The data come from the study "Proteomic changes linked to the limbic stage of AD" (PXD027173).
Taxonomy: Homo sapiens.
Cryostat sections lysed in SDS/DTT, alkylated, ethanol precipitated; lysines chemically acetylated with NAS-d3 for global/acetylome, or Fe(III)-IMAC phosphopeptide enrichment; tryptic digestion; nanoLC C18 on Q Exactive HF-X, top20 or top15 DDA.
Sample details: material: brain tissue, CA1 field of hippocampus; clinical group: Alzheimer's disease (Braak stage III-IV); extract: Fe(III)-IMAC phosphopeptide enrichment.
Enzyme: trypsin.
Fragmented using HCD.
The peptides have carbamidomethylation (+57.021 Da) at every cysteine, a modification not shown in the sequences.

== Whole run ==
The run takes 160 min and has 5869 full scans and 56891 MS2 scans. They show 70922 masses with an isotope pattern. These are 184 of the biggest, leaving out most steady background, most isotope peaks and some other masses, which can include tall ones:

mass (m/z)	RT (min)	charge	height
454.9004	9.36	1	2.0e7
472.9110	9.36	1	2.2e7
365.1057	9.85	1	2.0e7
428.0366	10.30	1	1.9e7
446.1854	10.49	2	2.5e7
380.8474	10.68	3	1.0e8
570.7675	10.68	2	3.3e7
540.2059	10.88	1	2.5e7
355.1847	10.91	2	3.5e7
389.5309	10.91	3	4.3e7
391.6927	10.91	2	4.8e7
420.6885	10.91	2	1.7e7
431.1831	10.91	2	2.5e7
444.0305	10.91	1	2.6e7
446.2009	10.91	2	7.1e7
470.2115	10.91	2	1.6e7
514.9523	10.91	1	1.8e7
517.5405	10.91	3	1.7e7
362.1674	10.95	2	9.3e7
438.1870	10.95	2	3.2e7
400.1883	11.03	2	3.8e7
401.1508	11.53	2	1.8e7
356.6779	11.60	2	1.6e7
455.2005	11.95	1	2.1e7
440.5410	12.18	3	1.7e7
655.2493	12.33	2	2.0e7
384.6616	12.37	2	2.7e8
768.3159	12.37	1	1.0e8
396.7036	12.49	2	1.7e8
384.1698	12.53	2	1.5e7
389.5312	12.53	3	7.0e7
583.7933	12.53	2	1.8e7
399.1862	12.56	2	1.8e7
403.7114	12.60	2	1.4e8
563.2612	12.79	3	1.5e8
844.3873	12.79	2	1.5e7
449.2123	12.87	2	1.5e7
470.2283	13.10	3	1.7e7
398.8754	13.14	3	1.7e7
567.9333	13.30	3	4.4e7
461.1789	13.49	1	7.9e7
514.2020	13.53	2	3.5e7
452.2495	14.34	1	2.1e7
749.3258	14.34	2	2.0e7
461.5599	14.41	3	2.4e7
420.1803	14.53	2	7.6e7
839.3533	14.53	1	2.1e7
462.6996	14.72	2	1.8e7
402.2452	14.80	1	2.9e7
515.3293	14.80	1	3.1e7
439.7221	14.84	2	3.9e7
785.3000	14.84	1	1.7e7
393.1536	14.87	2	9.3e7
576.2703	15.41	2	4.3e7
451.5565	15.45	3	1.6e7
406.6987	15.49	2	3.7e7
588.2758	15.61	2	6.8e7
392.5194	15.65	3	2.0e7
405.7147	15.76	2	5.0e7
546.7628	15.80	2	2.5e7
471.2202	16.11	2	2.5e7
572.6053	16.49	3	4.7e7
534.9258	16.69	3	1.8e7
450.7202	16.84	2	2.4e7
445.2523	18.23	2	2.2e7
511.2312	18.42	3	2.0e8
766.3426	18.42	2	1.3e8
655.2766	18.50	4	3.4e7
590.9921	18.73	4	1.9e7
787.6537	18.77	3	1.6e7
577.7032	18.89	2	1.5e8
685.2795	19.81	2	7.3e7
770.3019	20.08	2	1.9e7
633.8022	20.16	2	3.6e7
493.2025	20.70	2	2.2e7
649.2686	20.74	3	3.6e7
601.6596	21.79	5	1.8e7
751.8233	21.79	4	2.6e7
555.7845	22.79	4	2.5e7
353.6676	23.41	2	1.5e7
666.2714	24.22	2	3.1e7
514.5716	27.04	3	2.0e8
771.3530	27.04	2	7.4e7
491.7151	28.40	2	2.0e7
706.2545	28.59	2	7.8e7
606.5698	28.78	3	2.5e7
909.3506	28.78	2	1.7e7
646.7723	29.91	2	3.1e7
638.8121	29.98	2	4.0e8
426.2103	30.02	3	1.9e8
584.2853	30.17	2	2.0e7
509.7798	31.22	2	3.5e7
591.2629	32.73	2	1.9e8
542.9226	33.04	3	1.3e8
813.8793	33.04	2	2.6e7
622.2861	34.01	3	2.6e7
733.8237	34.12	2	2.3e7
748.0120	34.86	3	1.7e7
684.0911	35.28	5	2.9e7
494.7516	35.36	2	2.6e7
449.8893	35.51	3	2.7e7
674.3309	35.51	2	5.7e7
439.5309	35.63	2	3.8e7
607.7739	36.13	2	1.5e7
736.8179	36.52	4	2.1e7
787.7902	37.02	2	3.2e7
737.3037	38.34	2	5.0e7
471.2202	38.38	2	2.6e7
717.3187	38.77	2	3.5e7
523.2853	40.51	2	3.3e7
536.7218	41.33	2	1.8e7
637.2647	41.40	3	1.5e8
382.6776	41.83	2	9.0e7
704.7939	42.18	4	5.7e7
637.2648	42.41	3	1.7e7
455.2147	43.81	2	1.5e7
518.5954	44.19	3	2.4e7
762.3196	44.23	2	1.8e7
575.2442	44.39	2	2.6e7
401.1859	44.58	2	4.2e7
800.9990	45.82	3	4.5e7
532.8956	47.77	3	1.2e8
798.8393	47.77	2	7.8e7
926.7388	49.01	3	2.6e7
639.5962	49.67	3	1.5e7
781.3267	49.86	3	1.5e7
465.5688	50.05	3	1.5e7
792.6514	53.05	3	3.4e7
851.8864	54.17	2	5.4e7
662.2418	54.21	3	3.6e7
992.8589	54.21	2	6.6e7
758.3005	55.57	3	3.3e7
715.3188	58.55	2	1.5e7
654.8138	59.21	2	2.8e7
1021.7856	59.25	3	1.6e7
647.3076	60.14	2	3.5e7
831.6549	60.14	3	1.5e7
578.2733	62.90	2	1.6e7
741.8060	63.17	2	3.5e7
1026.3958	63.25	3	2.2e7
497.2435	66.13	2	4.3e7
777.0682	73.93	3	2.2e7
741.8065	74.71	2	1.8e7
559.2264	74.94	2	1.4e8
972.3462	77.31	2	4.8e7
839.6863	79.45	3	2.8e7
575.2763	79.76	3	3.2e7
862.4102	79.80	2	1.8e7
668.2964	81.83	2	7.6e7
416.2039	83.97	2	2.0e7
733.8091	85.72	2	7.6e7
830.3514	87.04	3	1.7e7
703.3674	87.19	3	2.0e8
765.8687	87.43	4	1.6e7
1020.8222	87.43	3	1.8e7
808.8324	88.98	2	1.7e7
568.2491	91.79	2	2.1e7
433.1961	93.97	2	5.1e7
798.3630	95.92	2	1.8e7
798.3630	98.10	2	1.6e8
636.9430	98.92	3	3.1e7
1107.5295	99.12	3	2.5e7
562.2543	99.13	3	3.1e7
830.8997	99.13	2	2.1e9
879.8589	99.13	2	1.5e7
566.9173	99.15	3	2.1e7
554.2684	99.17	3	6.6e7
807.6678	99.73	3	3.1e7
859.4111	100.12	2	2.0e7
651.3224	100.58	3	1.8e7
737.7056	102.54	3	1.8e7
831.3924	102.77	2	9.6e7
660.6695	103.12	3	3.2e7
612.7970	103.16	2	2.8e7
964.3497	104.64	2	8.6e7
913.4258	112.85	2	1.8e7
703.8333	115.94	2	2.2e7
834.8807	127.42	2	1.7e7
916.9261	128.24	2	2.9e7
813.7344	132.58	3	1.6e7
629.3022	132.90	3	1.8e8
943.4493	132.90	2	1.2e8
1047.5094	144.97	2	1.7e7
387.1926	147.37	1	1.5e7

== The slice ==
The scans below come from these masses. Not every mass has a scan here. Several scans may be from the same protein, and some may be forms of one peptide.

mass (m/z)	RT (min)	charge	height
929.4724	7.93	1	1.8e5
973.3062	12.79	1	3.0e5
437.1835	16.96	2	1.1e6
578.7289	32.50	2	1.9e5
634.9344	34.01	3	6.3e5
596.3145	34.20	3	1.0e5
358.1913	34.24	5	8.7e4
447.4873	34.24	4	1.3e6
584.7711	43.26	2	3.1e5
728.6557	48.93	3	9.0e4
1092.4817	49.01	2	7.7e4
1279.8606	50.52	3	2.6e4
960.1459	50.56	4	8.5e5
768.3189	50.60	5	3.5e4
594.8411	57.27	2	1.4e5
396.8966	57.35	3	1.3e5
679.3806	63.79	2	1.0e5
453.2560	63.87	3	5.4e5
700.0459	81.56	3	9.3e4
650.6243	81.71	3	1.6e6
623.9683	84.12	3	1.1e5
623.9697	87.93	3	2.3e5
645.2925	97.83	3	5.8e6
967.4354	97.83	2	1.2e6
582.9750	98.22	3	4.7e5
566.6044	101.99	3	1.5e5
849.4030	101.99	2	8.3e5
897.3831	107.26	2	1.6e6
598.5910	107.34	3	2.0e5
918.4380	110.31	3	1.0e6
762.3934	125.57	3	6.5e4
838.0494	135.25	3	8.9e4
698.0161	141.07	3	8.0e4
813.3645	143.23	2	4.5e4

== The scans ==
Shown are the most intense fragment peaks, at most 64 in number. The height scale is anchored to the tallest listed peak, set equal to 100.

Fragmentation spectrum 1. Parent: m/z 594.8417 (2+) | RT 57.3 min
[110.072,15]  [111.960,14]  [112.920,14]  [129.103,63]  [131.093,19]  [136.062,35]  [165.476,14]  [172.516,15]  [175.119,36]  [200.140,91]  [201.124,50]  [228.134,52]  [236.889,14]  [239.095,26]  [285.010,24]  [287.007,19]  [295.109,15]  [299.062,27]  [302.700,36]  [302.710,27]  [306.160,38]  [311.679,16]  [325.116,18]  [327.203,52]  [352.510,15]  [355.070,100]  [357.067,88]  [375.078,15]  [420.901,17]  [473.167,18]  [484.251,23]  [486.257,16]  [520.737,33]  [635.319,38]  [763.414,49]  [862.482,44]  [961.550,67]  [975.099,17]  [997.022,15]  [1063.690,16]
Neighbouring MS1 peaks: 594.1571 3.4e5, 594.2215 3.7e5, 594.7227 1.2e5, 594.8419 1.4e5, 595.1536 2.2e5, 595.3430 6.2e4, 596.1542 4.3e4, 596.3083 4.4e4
Ranked matches:
1. NIVVKTVEMR (prob. 0.99)
Fragment matches:
ion	m/z
y1	175.12
a2	200.14
b2	228.13
y2	306.16
b3	327.20
y5	635.32
y6	763.41
y7	862.48
y8	961.55

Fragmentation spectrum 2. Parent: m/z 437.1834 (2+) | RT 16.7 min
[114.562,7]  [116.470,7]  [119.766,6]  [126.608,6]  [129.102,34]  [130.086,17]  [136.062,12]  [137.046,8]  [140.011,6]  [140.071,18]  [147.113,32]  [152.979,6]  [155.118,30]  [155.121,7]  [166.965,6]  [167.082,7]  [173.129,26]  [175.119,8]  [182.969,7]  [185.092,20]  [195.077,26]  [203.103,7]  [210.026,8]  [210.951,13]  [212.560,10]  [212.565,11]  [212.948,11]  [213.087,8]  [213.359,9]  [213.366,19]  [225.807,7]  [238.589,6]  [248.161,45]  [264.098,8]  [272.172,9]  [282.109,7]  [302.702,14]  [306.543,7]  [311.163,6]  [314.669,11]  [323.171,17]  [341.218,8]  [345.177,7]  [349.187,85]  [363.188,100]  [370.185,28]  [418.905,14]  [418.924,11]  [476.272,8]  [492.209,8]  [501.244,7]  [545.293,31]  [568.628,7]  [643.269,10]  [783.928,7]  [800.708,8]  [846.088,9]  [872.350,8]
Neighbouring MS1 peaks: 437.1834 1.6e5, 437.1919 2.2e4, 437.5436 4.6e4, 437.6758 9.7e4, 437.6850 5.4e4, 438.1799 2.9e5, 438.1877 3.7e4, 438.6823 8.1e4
Ranked matches:
1. ETS(+79.97)LDTK (prob. 0.98)
Fragment matches:
ion	m/z
y1-H2O	129.10
y1-NH3	130.09
y1	147.11
a2	203.10
b2-H2O	213.09
y2	248.16
y3-H2O	345.18
y3	363.19
y4	476.27
y5-H3PO4	545.29
y5	643.27

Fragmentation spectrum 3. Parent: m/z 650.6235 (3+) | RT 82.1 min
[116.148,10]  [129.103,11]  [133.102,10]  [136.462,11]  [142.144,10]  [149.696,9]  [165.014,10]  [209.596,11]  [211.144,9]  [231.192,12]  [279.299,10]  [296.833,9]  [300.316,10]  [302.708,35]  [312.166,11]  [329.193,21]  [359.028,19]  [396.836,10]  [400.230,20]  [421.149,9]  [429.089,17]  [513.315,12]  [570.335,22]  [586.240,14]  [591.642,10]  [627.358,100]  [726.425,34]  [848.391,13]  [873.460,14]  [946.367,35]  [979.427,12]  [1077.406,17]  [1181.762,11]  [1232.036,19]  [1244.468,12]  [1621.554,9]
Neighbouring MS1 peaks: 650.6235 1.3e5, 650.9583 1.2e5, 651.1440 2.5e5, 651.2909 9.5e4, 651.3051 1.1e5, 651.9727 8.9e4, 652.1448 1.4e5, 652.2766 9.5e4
Ranked matches:
1. RS(+79.97)YVSSGEMM(+15.99)VGGLAPGR (prob. 0.80)
2. RSYVS(+79.97)SGEMM(+15.99)VGGLAPGR (prob. 0.10)
3. RSYVSS(+79.97)GEMM(+15.99)VGGLAPGR (prob. 0.05)
The fragments leave the site open.
Fragment matches (first sequence):
ion	m/z
y3-NH3	312.17
y3	329.19
y4	400.23
y5	513.32
y6	570.34
b4	586.24
y7	627.36
y8	726.43
b8-H3PO4	848.39
y9	873.46
b8	946.37
b9-H3PO4	979.43
b9	1077.41

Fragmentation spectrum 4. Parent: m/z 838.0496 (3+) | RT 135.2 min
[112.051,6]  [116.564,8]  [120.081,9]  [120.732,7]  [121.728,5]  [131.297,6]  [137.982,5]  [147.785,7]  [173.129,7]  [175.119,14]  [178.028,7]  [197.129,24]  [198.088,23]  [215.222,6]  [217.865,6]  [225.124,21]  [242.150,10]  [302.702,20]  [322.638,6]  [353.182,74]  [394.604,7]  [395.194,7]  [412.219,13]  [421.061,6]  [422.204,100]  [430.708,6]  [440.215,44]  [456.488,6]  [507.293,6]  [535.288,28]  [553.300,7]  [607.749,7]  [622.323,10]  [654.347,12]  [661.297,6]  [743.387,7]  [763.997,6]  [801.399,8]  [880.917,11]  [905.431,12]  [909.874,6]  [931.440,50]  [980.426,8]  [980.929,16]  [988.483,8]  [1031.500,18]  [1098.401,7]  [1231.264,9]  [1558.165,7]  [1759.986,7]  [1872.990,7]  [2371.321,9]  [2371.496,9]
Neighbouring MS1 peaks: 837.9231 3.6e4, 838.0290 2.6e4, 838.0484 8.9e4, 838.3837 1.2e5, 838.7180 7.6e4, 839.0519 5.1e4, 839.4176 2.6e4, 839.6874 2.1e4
Ranked matches:
1. (-17.03)-QLQSLTCDLES(+79.97)LRGTNESLER (prob. 0.80)
2. (-17.03)-QLQSLTCDLESLRGTNES(+79.97)LER (prob. 0.05)
The fragments leave the site open.
Fragment matches (first sequence):
ion	m/z
y1	175.12
a2	197.13
b2	225.12
internal LQ	242.15
b3	353.18
a4	412.22
b4-H2O	422.20
b4	440.22
b5-H2O	535.29
b5	553.30
y11-H3PO4^2	622.32
b6	654.35
y13-H3PO4^2	743.39
y15-H3PO4^2	880.92
y8	905.43
y16-H3PO4^2	931.44
y16^2	980.43
y16^2 isotope	980.93
y18-H3PO4^2	1031.50

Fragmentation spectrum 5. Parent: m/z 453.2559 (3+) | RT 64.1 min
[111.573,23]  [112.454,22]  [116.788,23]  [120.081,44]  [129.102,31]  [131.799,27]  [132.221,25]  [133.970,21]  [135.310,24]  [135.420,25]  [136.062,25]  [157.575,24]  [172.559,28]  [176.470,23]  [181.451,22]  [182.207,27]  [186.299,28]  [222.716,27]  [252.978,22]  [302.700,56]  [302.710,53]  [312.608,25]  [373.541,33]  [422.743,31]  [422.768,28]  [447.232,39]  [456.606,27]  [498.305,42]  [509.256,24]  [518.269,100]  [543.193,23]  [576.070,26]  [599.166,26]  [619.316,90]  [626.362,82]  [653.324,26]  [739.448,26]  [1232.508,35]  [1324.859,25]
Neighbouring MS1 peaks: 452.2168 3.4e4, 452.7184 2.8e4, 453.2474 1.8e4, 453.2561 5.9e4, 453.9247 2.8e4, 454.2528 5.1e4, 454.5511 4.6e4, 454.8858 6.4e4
Ranked matches:
1. LRLDQLTANSAR (prob. 0.90)
Fragment matches:
ion	m/z
y4	447.23
b4	498.31
y5	518.27
y6	619.32
b5	626.36
b6	739.45

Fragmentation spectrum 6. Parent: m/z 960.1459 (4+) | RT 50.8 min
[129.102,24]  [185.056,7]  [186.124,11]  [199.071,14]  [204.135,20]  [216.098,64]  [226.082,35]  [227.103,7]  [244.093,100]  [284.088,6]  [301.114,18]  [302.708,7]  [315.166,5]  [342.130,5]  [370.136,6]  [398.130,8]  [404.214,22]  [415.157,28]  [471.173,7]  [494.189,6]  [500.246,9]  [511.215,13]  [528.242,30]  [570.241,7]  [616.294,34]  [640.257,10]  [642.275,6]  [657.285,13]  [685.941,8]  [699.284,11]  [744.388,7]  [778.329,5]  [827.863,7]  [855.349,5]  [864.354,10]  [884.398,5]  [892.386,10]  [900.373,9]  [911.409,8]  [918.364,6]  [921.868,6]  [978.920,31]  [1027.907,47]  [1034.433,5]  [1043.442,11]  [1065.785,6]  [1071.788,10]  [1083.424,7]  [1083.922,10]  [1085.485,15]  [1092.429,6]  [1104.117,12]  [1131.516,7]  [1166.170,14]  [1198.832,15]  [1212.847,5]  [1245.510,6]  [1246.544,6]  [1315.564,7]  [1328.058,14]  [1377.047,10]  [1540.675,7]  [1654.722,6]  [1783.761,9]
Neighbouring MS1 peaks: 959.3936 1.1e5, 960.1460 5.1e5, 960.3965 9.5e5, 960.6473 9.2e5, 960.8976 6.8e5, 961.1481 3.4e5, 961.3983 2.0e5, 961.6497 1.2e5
Ranked matches:
1. NEGNLENEGKPEDEVEPDDEGKS(+79.97)DEEEKPDAEGK (prob. 0.99)
Fragment matches:
ion	m/z
y1-H2O	129.10
y2-H2O	186.12
y2	204.14
a2	216.10
b2-H2O	226.08
internal PE	227.10
b2	244.09
b3-NH3	284.09
b3	301.11
y3-H2O	315.17
internal PED	342.13
b4-NH3	398.13
y4	404.21
b4	415.16
internal PEDE	471.17
a5	500.25
b5-NH3	511.22
b5	528.24
internal PEDEV	570.24
y6	616.29
b6-NH3	640.26
internal PDDEGK	642.28
b6	657.29
internal PEDEVE	699.28
y7	744.39
b14^2	778.33
b15^2	827.86
y15-H2O^2	855.35
y15^2	864.35
b16^2	892.39
b8	900.37
y24^3	918.36
y16^2	921.87
y18-H3PO4^2	978.92
y18^2	1027.91
y19-H3PO4^2	1043.44
y19-H2O^2	1083.42
y19-NH3^2	1083.92
b10	1085.49
y19^2	1092.43
y29^3	1104.12
y10	1131.52
y32^3	1198.83
y11	1246.54
y12-H3PO4	1315.56
y24-H3PO4^2	1328.06
y24^2	1377.05
b15	1654.72
b16	1783.76

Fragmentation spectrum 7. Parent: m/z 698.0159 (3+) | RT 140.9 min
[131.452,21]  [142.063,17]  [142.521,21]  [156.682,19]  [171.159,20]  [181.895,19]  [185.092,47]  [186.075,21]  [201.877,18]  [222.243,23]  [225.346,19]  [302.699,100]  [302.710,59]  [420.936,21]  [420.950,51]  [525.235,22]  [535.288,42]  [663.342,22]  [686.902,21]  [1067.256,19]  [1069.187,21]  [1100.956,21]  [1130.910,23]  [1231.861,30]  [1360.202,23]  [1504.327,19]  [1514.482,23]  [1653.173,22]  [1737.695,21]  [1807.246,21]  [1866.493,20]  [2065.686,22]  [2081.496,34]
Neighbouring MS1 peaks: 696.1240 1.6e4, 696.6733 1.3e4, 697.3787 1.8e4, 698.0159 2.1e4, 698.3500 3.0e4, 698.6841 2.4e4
Ranked matches:
1. (+42.01)-AAASVT(+79.97)PPGSLELLQPGFSK (prob. 0.40)
2. (+42.01)-AAASVTPPGS(+79.97)LELLQPGFSK (prob. 0.10)
3. (+42.01)-AAAS(+79.97)VTPPGSLELLQPGFSK (prob. 0.10)
The fragments leave the site open.
Fragment matches (first sequence):
ion	m/z
b2	185.09
y5	535.29
y6	663.34

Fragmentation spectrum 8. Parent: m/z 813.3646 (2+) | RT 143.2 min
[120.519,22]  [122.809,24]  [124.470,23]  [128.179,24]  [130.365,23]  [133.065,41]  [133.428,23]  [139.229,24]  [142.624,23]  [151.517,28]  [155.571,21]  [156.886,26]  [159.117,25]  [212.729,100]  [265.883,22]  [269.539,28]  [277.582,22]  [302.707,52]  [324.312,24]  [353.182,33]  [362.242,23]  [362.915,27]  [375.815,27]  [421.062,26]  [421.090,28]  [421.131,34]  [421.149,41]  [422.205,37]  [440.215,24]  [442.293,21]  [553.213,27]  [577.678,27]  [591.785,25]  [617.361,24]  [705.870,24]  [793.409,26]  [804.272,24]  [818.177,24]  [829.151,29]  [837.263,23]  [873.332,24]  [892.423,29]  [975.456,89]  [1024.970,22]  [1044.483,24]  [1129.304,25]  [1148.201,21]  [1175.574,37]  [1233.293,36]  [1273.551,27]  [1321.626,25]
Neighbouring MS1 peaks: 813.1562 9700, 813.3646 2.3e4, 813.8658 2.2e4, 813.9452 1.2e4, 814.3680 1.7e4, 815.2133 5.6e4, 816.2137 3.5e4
Ranked matches:
1. (-17.03)-QLQSLT(+79.97)CDLESLR (prob. 0.90)
Fragment matches:
ion	m/z
b3	353.18
b4-H2O	422.21
b4	440.22
y5	617.36
y7	892.42
y8-H3PO4	975.46
y10-H3PO4	1175.57
y10	1273.55

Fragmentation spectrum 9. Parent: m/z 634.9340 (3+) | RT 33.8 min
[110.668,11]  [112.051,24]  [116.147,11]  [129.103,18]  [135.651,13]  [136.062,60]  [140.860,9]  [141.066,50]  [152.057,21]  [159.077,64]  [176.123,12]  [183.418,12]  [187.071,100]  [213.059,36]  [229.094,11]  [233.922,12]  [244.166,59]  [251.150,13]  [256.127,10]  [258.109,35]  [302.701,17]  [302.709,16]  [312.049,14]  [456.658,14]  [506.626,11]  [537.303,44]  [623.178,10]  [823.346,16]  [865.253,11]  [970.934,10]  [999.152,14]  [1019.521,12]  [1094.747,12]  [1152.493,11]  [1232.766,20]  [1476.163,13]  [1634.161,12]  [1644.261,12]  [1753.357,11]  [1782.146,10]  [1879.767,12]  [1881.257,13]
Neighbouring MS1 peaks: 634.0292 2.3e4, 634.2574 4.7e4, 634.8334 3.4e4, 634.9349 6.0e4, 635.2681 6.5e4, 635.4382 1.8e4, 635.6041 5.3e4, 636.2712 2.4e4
Ranked matches: unknown

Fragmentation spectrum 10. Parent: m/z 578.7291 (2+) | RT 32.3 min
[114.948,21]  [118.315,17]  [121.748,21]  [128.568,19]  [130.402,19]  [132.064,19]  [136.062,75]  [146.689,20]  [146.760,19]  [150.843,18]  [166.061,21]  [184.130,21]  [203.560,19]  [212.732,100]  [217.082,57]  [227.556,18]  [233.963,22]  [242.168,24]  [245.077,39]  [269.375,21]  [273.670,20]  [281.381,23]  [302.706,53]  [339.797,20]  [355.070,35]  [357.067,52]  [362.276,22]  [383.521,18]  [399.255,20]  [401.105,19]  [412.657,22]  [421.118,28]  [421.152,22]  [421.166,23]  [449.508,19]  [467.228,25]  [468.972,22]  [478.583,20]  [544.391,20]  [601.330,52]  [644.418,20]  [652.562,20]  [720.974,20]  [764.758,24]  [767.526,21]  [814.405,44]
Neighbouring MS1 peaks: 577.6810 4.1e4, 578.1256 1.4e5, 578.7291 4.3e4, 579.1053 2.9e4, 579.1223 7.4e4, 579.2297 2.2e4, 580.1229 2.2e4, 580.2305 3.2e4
Ranked matches:
1. DESGS(+79.97)PESIR (prob. 0.50)
2. DES(+79.97)GSPESIR (prob. 0.10)
The fragments leave the site open.
Fragment matches (first sequence):
ion	m/z
a2	217.08
b2	245.08
y5	601.33
y8-H3PO4	814.41

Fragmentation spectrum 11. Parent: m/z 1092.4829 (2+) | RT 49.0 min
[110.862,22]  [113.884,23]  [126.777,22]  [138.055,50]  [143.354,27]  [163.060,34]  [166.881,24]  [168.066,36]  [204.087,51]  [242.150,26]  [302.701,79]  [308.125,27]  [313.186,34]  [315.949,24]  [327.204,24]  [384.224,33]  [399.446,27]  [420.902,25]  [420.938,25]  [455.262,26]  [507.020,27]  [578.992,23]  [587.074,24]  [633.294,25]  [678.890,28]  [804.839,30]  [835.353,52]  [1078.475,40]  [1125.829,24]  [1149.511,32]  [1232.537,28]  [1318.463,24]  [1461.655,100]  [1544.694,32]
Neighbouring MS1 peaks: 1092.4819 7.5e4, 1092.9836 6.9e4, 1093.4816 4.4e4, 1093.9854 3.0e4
Ranked matches:
1. IQAAAST(+79.97)PTNATAASDANTGDR (prob. 0.85)
2. IQAAAS(+79.97)TPTNATAASDANTGDR (prob. 0.05)
The fragments leave the site open.
Fragment matches (first sequence):
ion	m/z
b2	242.15
b3	313.19
b4	384.22
b5	455.26
y6	633.29
y8	835.35
y11	1078.48
y12	1149.51
y15	1461.66
y16-H3PO4	1544.69

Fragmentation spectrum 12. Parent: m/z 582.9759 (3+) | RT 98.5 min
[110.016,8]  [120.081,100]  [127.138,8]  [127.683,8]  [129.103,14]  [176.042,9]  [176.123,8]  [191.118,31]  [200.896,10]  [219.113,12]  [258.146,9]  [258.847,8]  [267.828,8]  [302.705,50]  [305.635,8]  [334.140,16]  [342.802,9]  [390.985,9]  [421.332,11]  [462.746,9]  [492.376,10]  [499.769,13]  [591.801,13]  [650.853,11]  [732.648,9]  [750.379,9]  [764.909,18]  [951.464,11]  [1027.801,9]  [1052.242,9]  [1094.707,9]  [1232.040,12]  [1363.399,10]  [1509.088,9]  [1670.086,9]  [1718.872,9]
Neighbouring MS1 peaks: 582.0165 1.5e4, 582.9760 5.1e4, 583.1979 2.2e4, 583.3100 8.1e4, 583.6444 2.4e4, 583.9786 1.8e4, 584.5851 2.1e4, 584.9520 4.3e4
Ranked matches:
1. FADLTDAAARNAELLR (prob. 0.60)
Fragment matches:
ion	m/z
imm(F)	120.08
a2	191.12
b2	219.11
b3	334.14
y12^2	650.85
y14^2	764.91

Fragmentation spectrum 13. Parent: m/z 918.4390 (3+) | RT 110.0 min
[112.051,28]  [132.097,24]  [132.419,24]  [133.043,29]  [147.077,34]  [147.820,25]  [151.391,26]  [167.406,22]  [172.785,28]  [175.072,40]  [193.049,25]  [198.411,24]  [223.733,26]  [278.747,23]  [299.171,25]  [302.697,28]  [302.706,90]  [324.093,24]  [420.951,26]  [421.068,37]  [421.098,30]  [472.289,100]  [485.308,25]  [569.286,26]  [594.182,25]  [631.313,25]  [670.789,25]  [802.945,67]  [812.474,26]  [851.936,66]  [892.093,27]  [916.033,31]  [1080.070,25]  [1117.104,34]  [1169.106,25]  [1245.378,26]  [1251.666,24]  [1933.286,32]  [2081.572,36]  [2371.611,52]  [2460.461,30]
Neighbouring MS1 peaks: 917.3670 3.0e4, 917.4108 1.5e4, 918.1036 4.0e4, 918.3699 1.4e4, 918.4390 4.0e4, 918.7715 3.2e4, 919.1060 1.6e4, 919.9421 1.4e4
Ranked matches:
1. SSSCGDTELLGQATLPVGS(+79.97)PSRPLSR via the M+1 peak (prob. 0.80)
2. SSSCGDTELLGQAT(+79.97)LPVGSPSRPLSR via the M+1 peak (prob. 0.05)
The fragments leave the site open.
Fragment matches (first sequence):
ion	m/z
imm(C(cam))	133.04
a2	147.08
b2	175.07
internal LGQ	299.17
y4	472.29
b6	594.18
y16-H3PO4^2	802.95
y7	812.47
y16^2	851.94
y18-H3PO4^2	916.03
y20^2	1080.07
y22-H3PO4^2	1117.10

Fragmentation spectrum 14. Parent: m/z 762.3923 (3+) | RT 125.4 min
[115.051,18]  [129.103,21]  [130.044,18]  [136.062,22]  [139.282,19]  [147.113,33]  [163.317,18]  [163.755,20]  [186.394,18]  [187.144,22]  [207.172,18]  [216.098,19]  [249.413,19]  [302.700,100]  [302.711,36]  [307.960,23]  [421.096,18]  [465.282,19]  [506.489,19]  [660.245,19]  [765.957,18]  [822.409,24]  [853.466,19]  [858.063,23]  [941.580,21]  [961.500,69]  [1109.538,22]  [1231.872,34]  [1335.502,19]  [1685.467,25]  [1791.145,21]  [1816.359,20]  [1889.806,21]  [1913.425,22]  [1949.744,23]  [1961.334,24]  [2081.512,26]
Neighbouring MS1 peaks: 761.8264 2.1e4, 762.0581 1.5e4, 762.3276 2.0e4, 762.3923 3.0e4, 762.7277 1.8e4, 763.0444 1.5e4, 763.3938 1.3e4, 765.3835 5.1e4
Ranked matches: none found

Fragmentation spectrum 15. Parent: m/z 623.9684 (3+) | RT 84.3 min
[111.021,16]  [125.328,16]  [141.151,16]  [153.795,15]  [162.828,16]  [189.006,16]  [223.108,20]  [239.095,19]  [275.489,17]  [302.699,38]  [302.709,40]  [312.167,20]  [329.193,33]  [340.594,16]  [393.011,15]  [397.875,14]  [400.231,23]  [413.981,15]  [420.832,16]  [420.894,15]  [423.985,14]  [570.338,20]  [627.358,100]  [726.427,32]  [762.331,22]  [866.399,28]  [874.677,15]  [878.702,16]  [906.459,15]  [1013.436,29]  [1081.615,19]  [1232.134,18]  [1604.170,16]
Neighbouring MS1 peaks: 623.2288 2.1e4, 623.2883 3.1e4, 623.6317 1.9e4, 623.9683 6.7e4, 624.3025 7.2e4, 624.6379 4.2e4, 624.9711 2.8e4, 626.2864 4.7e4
Ranked matches:
1. RSYVSSGEM(+15.99)MVGGLAPGR (prob. 0.85)
2. RSYVSSGEMM(+15.99)VGGLAPGR (prob. 0.05)
The fragments leave the site open.
Fragment matches (first sequence):
ion	m/z
y3-NH3	312.17
y3	329.19
y4	400.23
y6	570.34
y7	627.36
y8	726.43
b8	866.40
b9	1013.44

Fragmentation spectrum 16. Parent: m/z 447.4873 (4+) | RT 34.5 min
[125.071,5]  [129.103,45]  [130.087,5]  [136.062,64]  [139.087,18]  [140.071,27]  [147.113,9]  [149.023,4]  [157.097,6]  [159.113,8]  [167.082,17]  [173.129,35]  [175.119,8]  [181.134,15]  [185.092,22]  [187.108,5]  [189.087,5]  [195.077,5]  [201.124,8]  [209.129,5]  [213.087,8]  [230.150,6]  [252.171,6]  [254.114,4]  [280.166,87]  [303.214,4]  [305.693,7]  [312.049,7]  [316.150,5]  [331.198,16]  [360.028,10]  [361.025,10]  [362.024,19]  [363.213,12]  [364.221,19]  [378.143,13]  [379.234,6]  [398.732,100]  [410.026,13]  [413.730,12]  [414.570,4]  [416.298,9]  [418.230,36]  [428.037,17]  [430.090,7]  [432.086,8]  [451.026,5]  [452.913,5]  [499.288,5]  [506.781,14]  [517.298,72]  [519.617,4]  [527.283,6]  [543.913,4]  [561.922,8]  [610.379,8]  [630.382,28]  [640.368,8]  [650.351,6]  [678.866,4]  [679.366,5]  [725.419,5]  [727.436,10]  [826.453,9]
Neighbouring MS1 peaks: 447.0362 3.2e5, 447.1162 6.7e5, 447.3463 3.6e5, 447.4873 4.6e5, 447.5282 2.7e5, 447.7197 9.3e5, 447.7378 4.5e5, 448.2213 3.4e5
Ranked matches:
1. ETSLDTKSVSEGHLKR (prob. 0.90)
Fragment matches:
ion	m/z
y1	175.12
b2-H2O	213.09
y2	303.21
y5^2	305.69
y7^2	413.73
y11^3	414.57
y3	416.30
y12^3	452.91
y9^2	506.78
y14^3	519.62
y5	610.38
y12^2	678.87
y12^2 isotope	679.37
y7	826.45

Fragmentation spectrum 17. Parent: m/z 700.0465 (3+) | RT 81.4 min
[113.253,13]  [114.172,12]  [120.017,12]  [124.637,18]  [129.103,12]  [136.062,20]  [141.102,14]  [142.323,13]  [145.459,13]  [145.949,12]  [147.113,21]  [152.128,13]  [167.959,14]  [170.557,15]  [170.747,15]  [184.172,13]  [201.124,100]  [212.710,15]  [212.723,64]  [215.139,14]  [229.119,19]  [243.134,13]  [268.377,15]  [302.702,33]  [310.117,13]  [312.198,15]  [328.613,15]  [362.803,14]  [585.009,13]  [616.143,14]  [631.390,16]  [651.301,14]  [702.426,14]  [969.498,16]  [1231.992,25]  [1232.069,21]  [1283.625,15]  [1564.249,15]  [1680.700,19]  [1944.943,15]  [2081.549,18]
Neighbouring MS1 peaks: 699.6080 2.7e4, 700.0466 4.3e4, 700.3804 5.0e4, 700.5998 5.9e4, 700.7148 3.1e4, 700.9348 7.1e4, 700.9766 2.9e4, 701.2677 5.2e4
Ranked matches:
1. LEVERDNLAQDLATVRQK (prob. 0.90)
Fragment matches:
ion	m/z
y1-H2O	129.10
y1	147.11
a2	215.14
b2	243.13
y5	631.39
y6	702.43
b8	969.50
b11	1283.63

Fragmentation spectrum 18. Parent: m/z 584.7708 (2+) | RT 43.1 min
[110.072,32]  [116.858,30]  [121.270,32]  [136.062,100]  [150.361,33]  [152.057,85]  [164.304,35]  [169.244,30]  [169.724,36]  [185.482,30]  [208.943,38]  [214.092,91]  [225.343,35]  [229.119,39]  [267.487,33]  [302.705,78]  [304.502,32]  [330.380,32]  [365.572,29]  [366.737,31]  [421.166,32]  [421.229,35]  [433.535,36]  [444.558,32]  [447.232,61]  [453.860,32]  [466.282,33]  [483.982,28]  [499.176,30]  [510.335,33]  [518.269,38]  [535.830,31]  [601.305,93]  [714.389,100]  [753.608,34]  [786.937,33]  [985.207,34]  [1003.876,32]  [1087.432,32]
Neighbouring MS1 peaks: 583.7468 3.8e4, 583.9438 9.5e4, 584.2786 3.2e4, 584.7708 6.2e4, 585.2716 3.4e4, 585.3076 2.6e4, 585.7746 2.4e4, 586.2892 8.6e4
Ranked matches:
1. LDQLT(+79.97)ANSAR (prob. 0.99)
Fragment matches:
ion	m/z
b2	229.12
y4	447.23
y5	518.27
y6-H3PO4	601.31
y7-H3PO4	714.39

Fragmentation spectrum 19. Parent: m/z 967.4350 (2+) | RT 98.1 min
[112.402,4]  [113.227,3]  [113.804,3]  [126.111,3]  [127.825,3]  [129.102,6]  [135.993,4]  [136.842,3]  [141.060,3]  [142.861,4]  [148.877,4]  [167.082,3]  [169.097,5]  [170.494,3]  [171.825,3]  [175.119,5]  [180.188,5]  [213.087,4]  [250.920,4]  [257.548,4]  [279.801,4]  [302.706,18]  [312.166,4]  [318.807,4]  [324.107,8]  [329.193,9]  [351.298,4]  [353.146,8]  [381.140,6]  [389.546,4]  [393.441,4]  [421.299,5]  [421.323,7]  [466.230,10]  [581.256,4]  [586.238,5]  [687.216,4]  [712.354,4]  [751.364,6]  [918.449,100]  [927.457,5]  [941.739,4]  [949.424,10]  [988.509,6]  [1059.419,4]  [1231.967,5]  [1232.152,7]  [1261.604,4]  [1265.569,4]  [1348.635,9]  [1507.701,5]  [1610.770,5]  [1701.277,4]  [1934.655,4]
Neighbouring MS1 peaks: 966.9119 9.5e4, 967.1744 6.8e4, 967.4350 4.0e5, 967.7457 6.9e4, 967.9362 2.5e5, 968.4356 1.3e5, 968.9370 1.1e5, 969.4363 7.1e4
Ranked matches:
1. RS(+79.97)YVSSGEMMVGGLAPGR (prob. 0.90)
Fragment matches:
ion	m/z
internal AP	169.10
y1	175.12
y3-NH3	312.17
b2	324.11
y3	329.19
b4	586.24
precursor-H3PO4^2	918.45
y10	988.51
y13	1261.60
y14	1348.64
b15-H3PO4	1507.70
y16	1610.77

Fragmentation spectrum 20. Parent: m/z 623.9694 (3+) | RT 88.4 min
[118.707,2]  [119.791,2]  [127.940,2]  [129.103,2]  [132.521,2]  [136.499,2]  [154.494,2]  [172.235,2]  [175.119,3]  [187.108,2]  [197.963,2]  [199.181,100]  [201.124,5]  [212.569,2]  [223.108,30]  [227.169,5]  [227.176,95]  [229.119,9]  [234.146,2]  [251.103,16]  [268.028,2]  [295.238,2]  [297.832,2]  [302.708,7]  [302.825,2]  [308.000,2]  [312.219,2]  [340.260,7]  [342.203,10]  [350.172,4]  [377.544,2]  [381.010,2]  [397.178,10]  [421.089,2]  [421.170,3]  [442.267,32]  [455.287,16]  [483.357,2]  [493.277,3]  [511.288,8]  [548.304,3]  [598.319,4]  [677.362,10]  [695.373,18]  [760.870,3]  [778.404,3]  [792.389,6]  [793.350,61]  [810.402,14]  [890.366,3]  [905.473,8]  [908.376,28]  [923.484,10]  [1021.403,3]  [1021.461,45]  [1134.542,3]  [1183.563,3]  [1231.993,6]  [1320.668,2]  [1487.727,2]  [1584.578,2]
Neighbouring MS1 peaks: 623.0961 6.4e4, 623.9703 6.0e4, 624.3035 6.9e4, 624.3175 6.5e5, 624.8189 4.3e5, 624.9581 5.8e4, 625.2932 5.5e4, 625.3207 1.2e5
Ranked matches:
1. SYVSSGEMM(+15.99)VGGLAPGRR (prob. 0.40)
2. SYVSSGEM(+15.99)MVGGLAPGRR (prob. 0.20)
The fragments leave the site open.
Fragment matches (first sequence):
ion	m/z
y1	175.12
a2	223.11
b2	251.10
b3	350.17
y15^2	760.87
y16-CH4SO^2	778.40
y16^2	810.40

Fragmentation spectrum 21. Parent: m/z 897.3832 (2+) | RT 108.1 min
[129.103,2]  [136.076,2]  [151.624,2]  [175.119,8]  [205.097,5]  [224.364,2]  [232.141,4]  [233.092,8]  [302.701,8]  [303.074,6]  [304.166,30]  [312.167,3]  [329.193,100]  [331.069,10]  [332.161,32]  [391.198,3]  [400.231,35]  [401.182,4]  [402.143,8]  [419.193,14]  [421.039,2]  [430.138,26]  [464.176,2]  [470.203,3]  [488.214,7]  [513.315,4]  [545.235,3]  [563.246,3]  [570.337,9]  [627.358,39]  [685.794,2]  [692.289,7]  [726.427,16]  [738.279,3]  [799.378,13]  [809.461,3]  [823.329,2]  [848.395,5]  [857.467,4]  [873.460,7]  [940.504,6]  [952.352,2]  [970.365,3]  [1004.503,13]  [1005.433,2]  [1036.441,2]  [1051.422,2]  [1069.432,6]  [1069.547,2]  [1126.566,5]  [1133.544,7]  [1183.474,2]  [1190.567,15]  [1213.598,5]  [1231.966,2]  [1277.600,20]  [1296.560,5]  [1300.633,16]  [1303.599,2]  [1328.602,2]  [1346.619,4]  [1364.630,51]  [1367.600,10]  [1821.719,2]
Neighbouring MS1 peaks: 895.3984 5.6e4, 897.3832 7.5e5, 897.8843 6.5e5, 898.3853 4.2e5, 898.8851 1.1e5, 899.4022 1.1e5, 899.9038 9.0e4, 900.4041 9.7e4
Compared with scan 15, the neutral mass is about 76.13 Da lighter. Recurring here: that scan's y3, y4, y6, y7 and y8.
Ranked matches:
1. S(+79.97)YVSSGEMM(+15.99)VGGLAPGR (prob. 0.85)
2. S(+79.97)YVSSGEM(+15.99)MVGGLAPGR (prob. 0.10)
The fragments leave the site open.
Fragment matches (first sequence):
ion	m/z
imm(Y)	136.08
y1	175.12
y2	232.14
b2-H3PO4	233.09
a2	303.07
y3-NH3	312.17
y3	329.19
b2	331.07
b3-H3PO4	332.16
y4	400.23
a3	402.14
b4-H3PO4	419.19
b3	430.14
y5	513.32
b6-H3PO4	563.25
y6	570.34
y7	627.36
b7-H3PO4	692.29
y8	726.43
y9-CH4SO	809.46
b8-H3PO4	823.33
precursor-H3PO4^2	848.40
y9	873.46
y10-CH4SO	940.50
b9-H3PO4	970.37
y10	1004.50
b10-H3PO4	1069.43
y11-CH4SO	1069.55
y12-CH4SO	1126.57
y11	1133.54
b12-H3PO4	1183.47
y12	1190.57
y13-CH4SO	1213.60
y13	1277.60
b13-H3PO4	1296.56
y14-CH4SO	1300.63
y14-H2O	1346.62
y14	1364.63
b14-H3PO4	1367.60

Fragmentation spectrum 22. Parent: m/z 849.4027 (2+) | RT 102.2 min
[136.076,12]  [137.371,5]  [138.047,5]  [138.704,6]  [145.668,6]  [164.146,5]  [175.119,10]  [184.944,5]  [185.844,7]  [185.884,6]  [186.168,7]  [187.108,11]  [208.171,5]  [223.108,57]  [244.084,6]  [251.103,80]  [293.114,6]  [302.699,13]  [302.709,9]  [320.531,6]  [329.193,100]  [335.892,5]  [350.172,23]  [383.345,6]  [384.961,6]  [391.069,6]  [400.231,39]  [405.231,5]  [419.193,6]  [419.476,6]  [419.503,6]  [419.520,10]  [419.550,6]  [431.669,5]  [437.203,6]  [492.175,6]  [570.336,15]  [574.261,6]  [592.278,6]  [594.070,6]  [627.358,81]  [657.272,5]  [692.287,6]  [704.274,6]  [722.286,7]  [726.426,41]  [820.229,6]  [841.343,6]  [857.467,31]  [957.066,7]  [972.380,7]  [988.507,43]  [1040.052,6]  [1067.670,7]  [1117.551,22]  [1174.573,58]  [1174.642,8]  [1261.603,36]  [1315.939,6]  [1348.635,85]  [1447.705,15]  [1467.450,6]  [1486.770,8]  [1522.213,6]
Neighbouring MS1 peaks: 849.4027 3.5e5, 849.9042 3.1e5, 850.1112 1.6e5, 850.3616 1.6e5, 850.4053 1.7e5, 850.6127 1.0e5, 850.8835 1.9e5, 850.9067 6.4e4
Relative to scan 21, this peptide measures about 95.96 Da lighter. The peaks in common include that scan's y1, y3, y4, y6, y7 and y8.
Ranked matches:
1. SYVSSGEMMVGGLAPGR (prob. 0.99)
Fragment matches:
ion	m/z
imm(Y)	136.08
y1	175.12
internal VS	187.11
a2	223.11
b2	251.10
y3	329.19
b3	350.17
y4	400.23
b4-H2O	419.19
b4	437.20
y6	570.34
y7	627.36
b7-H2O	692.29
y8	726.43
b8	841.34
y9	857.47
b9	972.38
y10	988.51
y11	1117.55
y12	1174.57
y13	1261.60
y14	1348.64
y15	1447.71

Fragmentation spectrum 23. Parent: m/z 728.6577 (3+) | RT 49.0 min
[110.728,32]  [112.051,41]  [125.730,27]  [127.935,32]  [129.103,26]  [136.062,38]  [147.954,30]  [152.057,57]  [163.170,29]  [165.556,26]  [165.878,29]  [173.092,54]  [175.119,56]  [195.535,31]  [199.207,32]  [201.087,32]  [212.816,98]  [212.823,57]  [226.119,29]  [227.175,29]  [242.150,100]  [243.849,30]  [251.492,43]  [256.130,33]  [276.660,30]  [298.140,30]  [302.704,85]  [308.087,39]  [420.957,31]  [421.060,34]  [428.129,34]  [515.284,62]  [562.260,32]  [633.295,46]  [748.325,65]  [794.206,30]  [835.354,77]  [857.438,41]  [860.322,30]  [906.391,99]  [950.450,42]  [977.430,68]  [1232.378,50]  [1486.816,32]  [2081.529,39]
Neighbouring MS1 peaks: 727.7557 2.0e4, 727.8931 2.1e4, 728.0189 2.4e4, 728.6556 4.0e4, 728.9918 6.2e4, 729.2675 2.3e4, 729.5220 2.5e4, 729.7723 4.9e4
Ranked matches:
1. IQAAAST(+79.97)PTNATAASDANTGDR (prob. 0.40)
2. IQAAAS(+79.97)TPTNATAASDANTGDR (prob. 0.30)
3. IQAAASTPT(+79.97)NATAASDANTGDR (prob. 0.10)
4. IQAAASTPTNAT(+79.97)AASDANTGDR (prob. 0.10)
The fragments leave the site open.
Fragment matches (first sequence):
ion	m/z
y1	175.12
b2	242.15
y5	562.26
y6	633.30
y7	748.33
y8	835.35
y9	906.39
y10	977.43

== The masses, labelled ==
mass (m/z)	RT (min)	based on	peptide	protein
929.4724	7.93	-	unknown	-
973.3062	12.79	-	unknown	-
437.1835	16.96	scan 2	ETS(+79.97)LDTK	GFAP
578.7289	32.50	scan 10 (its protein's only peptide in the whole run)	DESGS(+79.97)PESIR (only a guess)	RPS6KA2, if the peptide is right (rests on one peptide)
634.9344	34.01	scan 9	unknown	-
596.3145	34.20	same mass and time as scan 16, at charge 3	ETSLDTKSVSEGHLKR	GFAP
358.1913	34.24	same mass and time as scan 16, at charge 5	ETSLDTKSVSEGHLKR	GFAP
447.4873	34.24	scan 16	ETSLDTKSVSEGHLKR	GFAP
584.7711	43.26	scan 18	LDQLT(+79.97)ANSAR	GFAP
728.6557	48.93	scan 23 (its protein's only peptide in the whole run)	IQAAAST(+79.97)PTNATAASDANTGDR (site uncertain)	GSK3B (rests on one peptide)
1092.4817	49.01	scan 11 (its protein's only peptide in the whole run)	IQAAAST(+79.97)PTNATAASDANTGDR (site uncertain)	GSK3B (rests on one peptide)
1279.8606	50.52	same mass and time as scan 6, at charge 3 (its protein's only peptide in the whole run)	NEGNLENEGKPEDEVEPDDEGKS(+79.97)DEEEKPDAEGK	TCEAL6 (rests on one peptide)
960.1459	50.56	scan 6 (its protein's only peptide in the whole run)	NEGNLENEGKPEDEVEPDDEGKS(+79.97)DEEEKPDAEGK	TCEAL6 (rests on one peptide)
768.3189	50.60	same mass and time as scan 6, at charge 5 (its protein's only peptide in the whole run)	NEGNLENEGKPEDEVEPDDEGKS(+79.97)DEEEKPDAEGK	TCEAL6 (rests on one peptide)
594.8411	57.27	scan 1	NIVVKTVEMR	GFAP
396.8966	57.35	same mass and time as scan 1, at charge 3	NIVVKTVEMR	GFAP
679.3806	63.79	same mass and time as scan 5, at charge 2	LRLDQLTANSAR	GFAP
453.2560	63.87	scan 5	LRLDQLTANSAR	GFAP
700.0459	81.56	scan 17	LEVERDNLAQDLATVRQK	GFAP
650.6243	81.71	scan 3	RS(+79.97)YVSSGEMM(+15.99)VGGLAPGR (site uncertain)	GFAP
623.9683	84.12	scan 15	RSYVSSGEM(+15.99)MVGGLAPGR (site uncertain)	GFAP
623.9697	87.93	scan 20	SYVSSGEMM(+15.99)VGGLAPGRR (only a guess)	GFAP, if the peptide is right
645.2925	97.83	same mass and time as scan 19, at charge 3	RS(+79.97)YVSSGEMMVGGLAPGR	GFAP
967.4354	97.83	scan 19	RS(+79.97)YVSSGEMMVGGLAPGR	GFAP
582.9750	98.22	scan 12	FADLTDAAARNAELLR (uncertain)	GFAP, if the peptide is right
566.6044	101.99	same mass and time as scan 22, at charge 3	SYVSSGEMMVGGLAPGR	GFAP
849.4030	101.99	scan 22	SYVSSGEMMVGGLAPGR	GFAP
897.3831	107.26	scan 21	S(+79.97)YVSSGEMM(+15.99)VGGLAPGR (site uncertain)	GFAP
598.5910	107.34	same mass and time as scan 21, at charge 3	S(+79.97)YVSSGEMM(+15.99)VGGLAPGR (site uncertain)	GFAP
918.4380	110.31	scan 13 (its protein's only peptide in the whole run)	SSSCGDTELLGQATLPVGS(+79.97)PSRPLSR via the M+1 peak (site uncertain)	C2CD2L (rests on one peptide)
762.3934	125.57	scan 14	unknown	-
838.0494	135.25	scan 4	(-17.03)-QLQSLTCDLES(+79.97)LRGTNESLER (site uncertain)	GFAP
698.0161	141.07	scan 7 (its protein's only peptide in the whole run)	(+42.01)-AAASVT(+79.97)PPGSLELLQPGFSK (only a guess)	TRAF2, if the peptide is right (rests on one peptide)
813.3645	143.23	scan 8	(-17.03)-QLQSLT(+79.97)CDLESLR	GFAP

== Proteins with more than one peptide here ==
- Scans 1, 2, 3, 4, 5, 8, 15, 16, 17, 18, 19, 21 and 22: 10 peptides of Glial fibrillary acidic protein (GFAP, P14136). These scans cover residues 12-29, 125-154, 288-308 and 391-416 of its 432 residues. Scans 12 and 20 may belong here too.